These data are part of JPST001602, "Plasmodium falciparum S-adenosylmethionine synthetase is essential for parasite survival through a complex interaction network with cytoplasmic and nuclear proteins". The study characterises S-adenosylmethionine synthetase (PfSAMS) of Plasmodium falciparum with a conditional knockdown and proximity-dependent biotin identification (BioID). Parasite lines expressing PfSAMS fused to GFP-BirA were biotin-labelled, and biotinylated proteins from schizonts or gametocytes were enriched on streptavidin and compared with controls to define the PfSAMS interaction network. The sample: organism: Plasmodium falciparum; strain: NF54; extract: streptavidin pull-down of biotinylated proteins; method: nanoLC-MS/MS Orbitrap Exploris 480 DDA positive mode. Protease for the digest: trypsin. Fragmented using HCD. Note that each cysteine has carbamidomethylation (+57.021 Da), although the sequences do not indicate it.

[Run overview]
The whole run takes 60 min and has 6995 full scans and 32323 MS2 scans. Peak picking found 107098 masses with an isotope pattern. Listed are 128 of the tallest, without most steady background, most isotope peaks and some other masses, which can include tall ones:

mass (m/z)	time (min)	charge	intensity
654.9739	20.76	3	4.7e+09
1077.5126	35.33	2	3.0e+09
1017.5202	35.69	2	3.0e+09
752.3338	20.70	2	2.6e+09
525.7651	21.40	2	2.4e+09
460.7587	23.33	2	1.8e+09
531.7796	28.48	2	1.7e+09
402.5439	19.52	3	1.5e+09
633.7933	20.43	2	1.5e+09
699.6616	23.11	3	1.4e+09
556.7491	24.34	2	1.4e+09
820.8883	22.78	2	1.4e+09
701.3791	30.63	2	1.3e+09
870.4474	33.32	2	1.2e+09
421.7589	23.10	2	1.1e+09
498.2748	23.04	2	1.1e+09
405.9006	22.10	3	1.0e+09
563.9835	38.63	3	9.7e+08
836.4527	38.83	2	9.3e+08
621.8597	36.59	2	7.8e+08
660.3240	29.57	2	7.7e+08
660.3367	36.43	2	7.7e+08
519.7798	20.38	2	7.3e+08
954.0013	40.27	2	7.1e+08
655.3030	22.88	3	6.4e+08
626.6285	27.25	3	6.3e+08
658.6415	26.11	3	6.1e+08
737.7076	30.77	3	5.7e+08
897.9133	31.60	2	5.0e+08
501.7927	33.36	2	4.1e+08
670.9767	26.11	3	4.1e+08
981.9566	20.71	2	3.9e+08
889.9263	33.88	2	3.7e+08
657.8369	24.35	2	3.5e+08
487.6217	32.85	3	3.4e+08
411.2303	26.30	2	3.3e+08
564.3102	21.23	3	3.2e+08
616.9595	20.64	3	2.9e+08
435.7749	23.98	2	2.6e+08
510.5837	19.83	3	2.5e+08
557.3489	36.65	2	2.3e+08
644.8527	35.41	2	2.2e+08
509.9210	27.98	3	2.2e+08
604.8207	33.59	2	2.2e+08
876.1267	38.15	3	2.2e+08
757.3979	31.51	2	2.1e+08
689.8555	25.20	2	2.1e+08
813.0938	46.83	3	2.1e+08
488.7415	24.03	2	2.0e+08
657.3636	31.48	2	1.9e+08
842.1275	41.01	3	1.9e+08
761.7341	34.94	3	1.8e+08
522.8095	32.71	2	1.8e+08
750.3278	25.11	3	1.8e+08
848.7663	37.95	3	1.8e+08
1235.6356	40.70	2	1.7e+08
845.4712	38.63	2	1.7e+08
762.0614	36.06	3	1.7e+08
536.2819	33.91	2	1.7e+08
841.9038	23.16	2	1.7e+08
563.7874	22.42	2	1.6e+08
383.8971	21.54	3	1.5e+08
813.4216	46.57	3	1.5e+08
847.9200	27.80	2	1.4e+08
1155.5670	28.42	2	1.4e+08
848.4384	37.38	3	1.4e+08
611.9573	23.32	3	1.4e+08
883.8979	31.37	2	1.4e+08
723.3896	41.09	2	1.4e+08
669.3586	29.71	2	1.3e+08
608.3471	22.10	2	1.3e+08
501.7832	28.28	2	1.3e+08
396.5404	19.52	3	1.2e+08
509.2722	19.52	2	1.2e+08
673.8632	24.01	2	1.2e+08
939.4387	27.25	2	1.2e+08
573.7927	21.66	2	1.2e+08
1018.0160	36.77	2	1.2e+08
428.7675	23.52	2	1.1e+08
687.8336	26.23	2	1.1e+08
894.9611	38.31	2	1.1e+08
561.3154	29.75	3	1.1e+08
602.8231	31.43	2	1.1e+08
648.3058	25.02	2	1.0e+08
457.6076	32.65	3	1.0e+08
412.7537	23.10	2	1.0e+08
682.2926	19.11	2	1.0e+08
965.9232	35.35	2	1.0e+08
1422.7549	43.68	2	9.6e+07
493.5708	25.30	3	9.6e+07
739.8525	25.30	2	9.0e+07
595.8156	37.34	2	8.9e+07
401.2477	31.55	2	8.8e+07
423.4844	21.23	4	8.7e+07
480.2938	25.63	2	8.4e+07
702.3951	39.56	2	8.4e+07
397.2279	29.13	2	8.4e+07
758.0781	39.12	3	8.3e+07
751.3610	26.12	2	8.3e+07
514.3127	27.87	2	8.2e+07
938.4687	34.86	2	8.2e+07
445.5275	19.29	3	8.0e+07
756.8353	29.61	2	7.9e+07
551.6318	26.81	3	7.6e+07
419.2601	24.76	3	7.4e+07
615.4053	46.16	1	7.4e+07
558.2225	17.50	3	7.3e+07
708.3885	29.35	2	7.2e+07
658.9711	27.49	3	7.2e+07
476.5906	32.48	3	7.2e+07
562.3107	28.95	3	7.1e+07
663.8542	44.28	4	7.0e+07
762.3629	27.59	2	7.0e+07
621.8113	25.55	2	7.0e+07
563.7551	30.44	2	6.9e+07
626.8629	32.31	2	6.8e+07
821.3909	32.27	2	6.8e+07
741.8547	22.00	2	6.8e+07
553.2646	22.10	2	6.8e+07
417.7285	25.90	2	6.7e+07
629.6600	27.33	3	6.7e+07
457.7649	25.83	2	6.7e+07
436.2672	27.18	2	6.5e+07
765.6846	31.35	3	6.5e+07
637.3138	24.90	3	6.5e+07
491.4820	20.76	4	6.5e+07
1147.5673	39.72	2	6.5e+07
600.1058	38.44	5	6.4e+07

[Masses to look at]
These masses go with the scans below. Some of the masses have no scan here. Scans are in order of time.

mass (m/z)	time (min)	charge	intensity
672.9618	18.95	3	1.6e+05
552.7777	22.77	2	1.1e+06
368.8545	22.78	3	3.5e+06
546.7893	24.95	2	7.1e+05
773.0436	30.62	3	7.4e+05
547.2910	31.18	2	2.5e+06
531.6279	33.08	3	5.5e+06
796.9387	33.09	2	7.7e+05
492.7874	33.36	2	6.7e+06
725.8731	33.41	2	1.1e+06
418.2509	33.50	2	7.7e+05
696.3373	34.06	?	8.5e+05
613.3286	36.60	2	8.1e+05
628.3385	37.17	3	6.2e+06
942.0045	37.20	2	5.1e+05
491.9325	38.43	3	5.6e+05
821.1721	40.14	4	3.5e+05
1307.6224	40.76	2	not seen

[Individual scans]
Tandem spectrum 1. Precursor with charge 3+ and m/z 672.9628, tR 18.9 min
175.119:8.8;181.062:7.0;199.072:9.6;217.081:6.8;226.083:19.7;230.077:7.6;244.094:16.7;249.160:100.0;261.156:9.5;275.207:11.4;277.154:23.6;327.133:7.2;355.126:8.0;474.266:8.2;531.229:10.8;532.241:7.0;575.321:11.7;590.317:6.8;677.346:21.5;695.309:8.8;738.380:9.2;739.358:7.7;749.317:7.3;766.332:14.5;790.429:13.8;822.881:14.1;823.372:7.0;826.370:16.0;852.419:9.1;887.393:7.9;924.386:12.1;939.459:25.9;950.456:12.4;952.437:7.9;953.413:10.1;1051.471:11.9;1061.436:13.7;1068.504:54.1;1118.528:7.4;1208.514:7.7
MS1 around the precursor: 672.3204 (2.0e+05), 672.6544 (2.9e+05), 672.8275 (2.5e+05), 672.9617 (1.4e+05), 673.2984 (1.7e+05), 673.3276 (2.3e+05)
Candidate: ENEINDIQHNDYENNR (99%)
Peak labels: 175.119 y1, 226.083 b2-H2O, 244.094 b2, 355.126 b3-H2O, 531.229 y8++, 532.241 y4, 695.309 y5, 766.332 y12++, 822.881 y13++, 887.393 y14++, 924.386 y7, 1061.436 y8
Likely co-fragmented peptide: NKETYDSNLCISEADKK (3+, m/z 672.32): 275.207 y2, 590.317 y5, 677.346 y6, 790.429 y7, 950.456 y8

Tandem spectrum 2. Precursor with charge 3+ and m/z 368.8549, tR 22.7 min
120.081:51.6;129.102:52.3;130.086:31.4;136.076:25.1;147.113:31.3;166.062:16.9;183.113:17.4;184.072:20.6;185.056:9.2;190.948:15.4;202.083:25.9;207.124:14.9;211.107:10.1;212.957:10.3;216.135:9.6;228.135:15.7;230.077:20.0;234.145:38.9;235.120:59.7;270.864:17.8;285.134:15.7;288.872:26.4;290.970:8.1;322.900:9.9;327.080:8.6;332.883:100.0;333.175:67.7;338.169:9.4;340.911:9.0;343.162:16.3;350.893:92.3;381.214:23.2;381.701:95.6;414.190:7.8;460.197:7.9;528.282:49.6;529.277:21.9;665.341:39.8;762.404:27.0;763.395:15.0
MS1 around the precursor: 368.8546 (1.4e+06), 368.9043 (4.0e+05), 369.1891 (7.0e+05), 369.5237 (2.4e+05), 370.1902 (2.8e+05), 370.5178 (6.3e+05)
Candidate: LNDPHFFSK (99%)
Peak labels: 120.081 imm(F), 129.102 y1-H2O, 130.086 y1-NH3, 147.113 y1, 202.083 ND-CO internal, 207.124 PH-CO internal, 211.107 b2-NH3, 216.135 y2-H2O, 228.135 b2, 230.077 ND internal, 234.145 y2, 235.120 PH internal, 285.134 HF internal, 333.175 y5++, 343.162 b3, 381.214 y3, 381.701 y6++, 528.282 y4, 665.341 y5

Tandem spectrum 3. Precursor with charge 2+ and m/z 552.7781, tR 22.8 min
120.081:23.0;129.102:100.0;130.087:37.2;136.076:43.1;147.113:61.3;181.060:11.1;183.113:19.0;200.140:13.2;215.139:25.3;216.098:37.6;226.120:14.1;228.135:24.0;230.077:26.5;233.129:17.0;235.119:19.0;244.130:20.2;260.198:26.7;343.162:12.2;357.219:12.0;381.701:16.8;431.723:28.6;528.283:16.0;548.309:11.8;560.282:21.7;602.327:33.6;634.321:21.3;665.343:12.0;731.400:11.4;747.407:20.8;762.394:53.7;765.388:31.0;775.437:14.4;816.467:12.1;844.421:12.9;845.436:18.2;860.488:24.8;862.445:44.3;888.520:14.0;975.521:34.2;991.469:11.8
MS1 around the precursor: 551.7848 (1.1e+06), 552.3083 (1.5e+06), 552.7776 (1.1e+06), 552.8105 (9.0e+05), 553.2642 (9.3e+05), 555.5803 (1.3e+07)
Same neutral mass as scan 2, in a different charge state and at about the same time. Shared peaks include scan 2's b2, b3, y1, y4, y5 and y6++.
Candidate: LNDPHFFSK (99%)
Peak labels: 120.081 imm(F), 129.102 y1-H2O, 130.087 y1-NH3, 147.113 y1, 200.140 a2, 228.135 b2, 343.162 b3, 381.701 y6++, 528.283 y4, 665.343 y5, 762.394 y6, 991.469 y8

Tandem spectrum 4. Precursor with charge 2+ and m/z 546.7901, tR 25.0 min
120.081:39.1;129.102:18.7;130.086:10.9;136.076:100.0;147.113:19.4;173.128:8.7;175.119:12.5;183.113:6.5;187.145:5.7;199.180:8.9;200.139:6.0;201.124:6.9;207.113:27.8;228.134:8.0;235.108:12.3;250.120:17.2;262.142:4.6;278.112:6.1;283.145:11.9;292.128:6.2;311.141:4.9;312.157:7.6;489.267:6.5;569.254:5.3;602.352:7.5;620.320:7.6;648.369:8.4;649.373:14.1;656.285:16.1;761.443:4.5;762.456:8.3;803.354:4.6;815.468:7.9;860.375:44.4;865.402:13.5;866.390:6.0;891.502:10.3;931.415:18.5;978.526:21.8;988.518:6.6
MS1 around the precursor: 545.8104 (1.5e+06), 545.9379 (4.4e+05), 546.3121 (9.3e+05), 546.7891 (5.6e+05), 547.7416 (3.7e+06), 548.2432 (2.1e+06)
Candidate: NYNVINIDK (99%)
Peak labels: 129.102 y1-H2O, 130.086 y1-NH3, 136.076 imm(Y), 147.113 y1, 250.120 a2, 262.142 y2, 278.112 b2, 489.267 y4, 602.352 y5, 815.468 y7, 978.526 y8

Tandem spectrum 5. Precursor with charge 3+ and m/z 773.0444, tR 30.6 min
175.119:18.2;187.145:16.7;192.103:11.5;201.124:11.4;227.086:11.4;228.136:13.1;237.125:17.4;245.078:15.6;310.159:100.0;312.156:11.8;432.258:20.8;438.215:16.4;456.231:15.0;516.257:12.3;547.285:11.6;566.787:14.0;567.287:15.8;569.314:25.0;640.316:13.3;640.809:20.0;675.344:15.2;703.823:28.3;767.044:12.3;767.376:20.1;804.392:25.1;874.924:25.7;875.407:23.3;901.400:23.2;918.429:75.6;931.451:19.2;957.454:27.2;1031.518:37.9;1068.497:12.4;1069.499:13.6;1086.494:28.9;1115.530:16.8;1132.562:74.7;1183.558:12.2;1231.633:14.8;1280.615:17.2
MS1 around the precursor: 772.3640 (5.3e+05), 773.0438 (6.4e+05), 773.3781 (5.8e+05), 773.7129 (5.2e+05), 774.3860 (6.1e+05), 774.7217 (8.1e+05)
Candidate: no confident match

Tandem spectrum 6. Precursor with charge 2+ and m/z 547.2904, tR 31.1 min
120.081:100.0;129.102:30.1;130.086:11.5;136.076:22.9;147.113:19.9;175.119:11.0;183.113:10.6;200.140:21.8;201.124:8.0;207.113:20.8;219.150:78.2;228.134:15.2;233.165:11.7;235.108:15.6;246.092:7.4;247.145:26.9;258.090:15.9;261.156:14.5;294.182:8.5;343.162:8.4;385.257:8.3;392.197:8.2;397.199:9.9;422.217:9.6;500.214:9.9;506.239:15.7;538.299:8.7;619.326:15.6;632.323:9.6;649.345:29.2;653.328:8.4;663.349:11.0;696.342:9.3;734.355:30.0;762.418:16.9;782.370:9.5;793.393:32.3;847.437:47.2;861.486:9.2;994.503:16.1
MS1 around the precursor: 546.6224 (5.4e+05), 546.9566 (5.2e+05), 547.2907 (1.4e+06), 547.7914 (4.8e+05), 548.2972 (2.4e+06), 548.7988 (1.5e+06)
Candidate: VFLDINMNK (99%)
Peak labels: 120.081 imm(F), 129.102 y1-H2O, 130.086 y1-NH3, 147.113 y1, 219.150 a2, 246.092 NM internal, 247.145 b2, 261.156 y2, 343.162 DIN internal, 392.197 y3, 506.239 y4, 619.326 y5, 734.355 y6, 847.437 y7, 994.503 y8
Likely co-fragmented peptide: NIGHIGGPVPCIEFK (3+, m/z 546.62): 228.134 b2, 294.182 y2, 422.217 b4, 649.345 b7, 696.342 y5, 793.393 y6

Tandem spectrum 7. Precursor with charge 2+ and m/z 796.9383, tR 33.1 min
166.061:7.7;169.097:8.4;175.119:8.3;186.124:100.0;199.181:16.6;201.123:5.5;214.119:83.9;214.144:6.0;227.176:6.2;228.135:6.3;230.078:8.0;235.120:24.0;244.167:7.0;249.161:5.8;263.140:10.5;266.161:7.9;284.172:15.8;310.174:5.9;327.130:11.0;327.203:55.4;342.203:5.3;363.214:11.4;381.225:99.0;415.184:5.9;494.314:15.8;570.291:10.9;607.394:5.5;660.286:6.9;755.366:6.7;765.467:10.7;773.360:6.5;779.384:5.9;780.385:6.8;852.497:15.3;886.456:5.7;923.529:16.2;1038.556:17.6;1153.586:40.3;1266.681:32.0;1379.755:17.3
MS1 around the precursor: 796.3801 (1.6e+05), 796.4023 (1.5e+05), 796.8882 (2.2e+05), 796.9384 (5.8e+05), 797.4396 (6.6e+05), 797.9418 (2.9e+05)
Candidate: NVLLDDASSALLPHK (99%)
Peak labels: 186.124 a2, 199.181 LL-CO internal, 214.119 b2, 227.176 LL internal, 235.120 PH internal, 266.161 y2-H2O, 284.172 y2, 310.174 b3-NH3, 327.203 b3, 342.203 LLD internal, 363.214 y3-H2O, 381.225 y3, 415.184 LDDA internal, 494.314 y4, 607.394 y5, 765.467 y7, 852.497 y8, 923.529 y9, 1038.556 y10, 1153.586 y11, 1266.681 y12, 1379.755 y13

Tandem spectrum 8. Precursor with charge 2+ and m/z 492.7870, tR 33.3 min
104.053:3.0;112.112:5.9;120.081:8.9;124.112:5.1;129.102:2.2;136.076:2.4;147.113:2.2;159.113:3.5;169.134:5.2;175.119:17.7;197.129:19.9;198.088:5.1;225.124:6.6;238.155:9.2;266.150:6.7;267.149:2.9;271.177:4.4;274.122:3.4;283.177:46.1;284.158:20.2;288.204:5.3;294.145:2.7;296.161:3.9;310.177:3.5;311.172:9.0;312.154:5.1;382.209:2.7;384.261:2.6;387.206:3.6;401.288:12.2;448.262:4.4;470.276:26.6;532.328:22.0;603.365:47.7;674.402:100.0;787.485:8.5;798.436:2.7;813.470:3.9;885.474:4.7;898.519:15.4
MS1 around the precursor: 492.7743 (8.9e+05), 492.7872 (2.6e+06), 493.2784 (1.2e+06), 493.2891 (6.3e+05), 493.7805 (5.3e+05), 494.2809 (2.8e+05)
Candidate: NT[Dehydrated]LAAMLIR (90%)
Peak labels: 104.053 imm(M), 169.134 T[Dehydrated]L-CO internal, 175.119 y1, 197.129 T[Dehydrated]L internal, 198.088 b2, 271.177 y2-NH3, 274.122 AAM internal, 283.177 a3, 288.204 y2, 294.145 b3-NH3, 311.172 b3, 382.209 b4, 384.261 y3-NH3, 387.206 LAAM internal, 401.288 y3, 532.328 y4, 603.365 y5, 674.402 y6, 787.485 y7

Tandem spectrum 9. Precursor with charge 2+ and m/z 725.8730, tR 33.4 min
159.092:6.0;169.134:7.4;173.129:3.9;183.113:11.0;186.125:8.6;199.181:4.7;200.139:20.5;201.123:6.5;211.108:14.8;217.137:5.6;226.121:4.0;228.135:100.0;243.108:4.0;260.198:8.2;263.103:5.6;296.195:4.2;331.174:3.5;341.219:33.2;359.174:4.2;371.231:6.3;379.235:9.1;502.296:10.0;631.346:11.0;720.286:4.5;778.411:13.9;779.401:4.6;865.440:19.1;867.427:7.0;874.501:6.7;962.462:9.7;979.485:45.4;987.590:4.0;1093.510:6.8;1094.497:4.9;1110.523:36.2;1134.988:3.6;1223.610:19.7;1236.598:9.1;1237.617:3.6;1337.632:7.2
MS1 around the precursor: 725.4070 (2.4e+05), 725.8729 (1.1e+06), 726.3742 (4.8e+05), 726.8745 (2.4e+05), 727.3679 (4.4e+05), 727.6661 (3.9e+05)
Candidate: INLMNSFENQIK (99%)
Peak labels: 200.139 a2, 211.108 b2-NH3, 228.135 b2, 243.108 NQ internal, 260.198 y2, 341.219 b3, 359.174 NLM internal, 371.231 y3-NH3, 502.296 y4, 631.346 y5, 778.411 y6, 865.440 y7, 962.462 y8-NH3, 979.485 y8, 1093.510 y9-NH3, 1110.523 y9, 1223.610 y10

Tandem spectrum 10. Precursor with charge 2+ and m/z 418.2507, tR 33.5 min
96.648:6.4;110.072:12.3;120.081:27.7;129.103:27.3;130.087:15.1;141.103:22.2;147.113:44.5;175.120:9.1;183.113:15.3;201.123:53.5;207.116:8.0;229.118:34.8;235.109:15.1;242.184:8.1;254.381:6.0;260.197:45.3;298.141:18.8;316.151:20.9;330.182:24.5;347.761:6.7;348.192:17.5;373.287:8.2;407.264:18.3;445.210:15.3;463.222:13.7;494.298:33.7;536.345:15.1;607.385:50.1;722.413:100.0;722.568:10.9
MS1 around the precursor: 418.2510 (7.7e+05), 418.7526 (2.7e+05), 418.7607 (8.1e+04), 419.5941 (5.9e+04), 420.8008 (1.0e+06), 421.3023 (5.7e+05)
Candidate: IDISFLK (60%); else LDSLFIK (35%)
More than one peptide fits the precursor and some of the fragments.
Peak labels (best match): 120.081 imm(F), 129.103 y1-H2O, 130.087 y1-NH3, 147.113 y1, 201.123 a2, 229.118 b2, 235.109 SF internal, 242.184 y2-H2O, 260.197 y2, 298.141 DIS-H2O internal, 316.151 DIS internal, 330.182 ISF-H2O internal, 348.192 ISF internal, 407.264 y3, 463.222 DISF internal, 494.298 y4, 607.385 y5, 722.413 y6

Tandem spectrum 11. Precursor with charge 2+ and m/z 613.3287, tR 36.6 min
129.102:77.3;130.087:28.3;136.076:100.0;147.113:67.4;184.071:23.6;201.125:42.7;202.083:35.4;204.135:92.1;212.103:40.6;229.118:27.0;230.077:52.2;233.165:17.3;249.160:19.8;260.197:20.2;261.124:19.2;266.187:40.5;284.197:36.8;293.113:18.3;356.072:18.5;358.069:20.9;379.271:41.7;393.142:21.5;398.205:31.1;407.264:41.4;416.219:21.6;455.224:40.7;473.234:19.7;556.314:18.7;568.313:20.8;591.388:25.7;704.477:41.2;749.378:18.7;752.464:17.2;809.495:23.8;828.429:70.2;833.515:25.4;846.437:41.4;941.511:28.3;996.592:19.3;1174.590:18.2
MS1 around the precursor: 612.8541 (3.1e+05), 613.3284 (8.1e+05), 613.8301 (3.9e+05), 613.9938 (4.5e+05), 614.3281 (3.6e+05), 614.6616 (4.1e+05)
Candidate: NDYELAIFIK (99%)
Peak labels: 129.102 y1-H2O, 130.087 y1-NH3, 136.076 imm(Y), 147.113 y1, 202.083 a2, 230.077 b2, 260.197 y2, 393.142 b3, 407.264 y3, 556.314 y9++, 591.388 y5, 704.477 y6, 833.515 y7, 996.592 y8

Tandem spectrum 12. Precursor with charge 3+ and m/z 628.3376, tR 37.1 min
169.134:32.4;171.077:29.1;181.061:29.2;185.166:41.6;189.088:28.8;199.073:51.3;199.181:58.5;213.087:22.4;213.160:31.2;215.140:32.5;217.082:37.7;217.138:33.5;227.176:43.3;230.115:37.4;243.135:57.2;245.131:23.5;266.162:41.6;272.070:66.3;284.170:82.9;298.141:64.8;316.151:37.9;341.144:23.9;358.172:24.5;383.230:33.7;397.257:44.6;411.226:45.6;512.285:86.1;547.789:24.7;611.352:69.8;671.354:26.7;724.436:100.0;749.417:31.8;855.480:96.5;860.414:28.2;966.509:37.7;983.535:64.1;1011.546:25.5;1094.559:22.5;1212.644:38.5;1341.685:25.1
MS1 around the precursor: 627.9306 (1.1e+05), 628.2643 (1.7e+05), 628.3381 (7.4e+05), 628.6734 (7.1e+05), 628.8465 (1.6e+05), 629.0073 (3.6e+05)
Candidate: ESVLLETQQMLVDIHK (99%)
Peak labels: 185.166 VL-CO internal, 189.088 a2, 199.073 b2-H2O, 199.181 LL-CO internal, 213.160 VL internal, 215.140 LE-CO internal, 217.082 b2, 217.138 ML-CO internal, 227.176 LL internal, 230.115 TQ internal, 243.135 LE internal, 245.131 ML internal, 266.162 y2-H2O, 284.170 y2, 298.141 b3-H2O, 316.151 b3, 358.172 TQQ internal, 397.257 y3, 411.226 b4-H2O, 512.285 y4, 547.789 y9-NH3++, 611.352 y5, 724.436 y6, 855.480 y7, 966.509 y8-NH3, 983.535 y8, 1094.559 y9-NH3, 1212.644 y10, 1341.685 y11

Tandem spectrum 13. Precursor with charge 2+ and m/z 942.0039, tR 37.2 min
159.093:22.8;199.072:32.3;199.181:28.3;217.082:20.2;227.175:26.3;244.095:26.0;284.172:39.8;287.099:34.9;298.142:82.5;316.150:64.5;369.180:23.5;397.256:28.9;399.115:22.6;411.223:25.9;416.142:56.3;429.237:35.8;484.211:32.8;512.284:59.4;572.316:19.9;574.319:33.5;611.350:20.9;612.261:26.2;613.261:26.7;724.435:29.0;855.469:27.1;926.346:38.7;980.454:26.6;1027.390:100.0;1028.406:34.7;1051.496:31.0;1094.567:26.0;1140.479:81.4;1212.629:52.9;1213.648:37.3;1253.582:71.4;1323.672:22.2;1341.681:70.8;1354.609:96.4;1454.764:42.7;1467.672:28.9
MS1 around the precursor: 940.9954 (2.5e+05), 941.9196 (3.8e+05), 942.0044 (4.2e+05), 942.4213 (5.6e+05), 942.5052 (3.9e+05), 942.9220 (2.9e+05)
Same neutral mass as scan 12, in a different charge state and at about the same time. Recurring here: scan 12's y2, y3, y4, y5, y6, y7, y10 and y11.
Candidate: ESVLLETQQMLVDIHK (99%)
Peak labels: 199.072 b2-H2O, 199.181 LL-CO internal, 217.082 b2, 227.175 LL internal, 284.172 y2, 298.142 b3-H2O, 316.150 b3, 397.256 y3, 411.223 b4-H2O, 429.237 b4, 512.284 y4, 611.350 y5, 724.435 y6, 855.469 y7, 1094.567 y9-NH3, 1212.629 y10, 1323.672 y11-H2O, 1341.681 y11, 1454.764 y12

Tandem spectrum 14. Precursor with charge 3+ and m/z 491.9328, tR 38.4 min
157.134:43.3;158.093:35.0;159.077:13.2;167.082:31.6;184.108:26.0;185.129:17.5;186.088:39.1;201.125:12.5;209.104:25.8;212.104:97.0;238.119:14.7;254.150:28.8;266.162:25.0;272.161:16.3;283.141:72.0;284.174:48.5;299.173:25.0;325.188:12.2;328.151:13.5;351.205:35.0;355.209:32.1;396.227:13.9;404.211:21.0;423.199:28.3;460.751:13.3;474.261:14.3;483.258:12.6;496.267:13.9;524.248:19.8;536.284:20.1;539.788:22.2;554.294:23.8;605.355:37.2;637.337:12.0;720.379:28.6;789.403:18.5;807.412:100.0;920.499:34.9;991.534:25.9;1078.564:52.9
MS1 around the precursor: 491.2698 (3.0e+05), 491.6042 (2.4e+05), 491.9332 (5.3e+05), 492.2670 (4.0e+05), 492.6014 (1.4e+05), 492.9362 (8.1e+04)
Candidate: unknown

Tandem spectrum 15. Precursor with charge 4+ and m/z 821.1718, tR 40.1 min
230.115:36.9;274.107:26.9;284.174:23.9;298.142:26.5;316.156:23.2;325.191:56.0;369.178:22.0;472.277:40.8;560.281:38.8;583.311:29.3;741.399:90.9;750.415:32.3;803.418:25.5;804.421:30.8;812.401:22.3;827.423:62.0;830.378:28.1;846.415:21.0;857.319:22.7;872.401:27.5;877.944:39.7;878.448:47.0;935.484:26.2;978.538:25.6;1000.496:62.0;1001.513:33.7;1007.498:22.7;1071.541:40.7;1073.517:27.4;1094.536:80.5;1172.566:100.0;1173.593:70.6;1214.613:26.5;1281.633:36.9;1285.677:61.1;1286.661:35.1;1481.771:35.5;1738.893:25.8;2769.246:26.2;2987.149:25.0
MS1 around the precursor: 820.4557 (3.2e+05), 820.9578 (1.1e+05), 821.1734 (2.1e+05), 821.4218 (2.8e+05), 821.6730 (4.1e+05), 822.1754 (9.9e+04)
Candidate: AASILSDGDIGVDISLTGDPVITASYLESHHK (90%)
Peak labels: 230.115 b3, 274.107 TGD internal, 284.174 y2, 325.191 b4-H2O, 369.178 GDPV internal, 741.399 y13++, 803.418 y31++++, 827.423 y15++, 830.378 b9, 877.944 y16++, 878.448 y16++ isotope, 1000.496 b11, 1071.541 y9, 1172.566 y10, 1214.613 b13, 1285.677 y11, 1481.771 y13

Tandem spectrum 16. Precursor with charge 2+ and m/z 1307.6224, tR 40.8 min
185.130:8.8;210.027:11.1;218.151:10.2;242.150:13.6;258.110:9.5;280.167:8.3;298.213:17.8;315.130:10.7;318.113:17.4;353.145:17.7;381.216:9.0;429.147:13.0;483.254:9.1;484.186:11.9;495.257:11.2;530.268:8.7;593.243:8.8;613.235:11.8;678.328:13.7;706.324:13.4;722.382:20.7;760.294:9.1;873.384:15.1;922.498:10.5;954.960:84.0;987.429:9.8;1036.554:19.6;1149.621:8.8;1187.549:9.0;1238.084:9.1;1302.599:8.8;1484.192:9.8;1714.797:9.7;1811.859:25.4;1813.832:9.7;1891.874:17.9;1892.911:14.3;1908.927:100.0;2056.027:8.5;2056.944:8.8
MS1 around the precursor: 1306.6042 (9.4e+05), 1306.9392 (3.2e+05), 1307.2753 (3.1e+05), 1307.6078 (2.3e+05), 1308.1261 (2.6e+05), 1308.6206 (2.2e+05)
Candidate: IQEGMFPPCEEFINSINLNYAK (99%)
Peak labels: 218.151 y2, 242.150 b2, 258.110 QE internal, 315.130 QEG internal, 318.113 EGM internal, 381.216 y3, 484.186 PPCE internal, 495.257 y4, 678.328 a6, 706.324 b6, 722.382 y6, 760.294 PPCEEF internal, 922.498 y8, 954.960 y16++, 1036.554 y9, 1149.621 y10, 1714.797 y14, 1811.859 y15, 1891.874 y16-NH3, 1908.927 y16

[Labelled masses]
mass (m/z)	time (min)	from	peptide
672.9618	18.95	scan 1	ENEINDIQHNDYENNR
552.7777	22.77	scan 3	LNDPHFFSK
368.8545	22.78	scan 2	LNDPHFFSK
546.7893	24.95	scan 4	NYNVINIDK
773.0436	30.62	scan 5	unknown
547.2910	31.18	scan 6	VFLDINMNK
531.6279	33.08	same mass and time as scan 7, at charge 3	NVLLDDASSALLPHK
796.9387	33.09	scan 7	NVLLDDASSALLPHK
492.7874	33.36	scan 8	NT[Dehydrated]LAAMLIR
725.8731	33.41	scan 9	INLMNSFENQIK
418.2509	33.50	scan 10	IDISFLK (uncertain)
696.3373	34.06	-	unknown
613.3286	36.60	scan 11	NDYELAIFIK
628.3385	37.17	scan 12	ESVLLETQQMLVDIHK
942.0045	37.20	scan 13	ESVLLETQQMLVDIHK
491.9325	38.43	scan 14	unknown
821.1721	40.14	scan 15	AASILSDGDIGVDISLTGDPVITASYLESHHK
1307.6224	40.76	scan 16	IQEGMFPPCEEFINSINLNYAK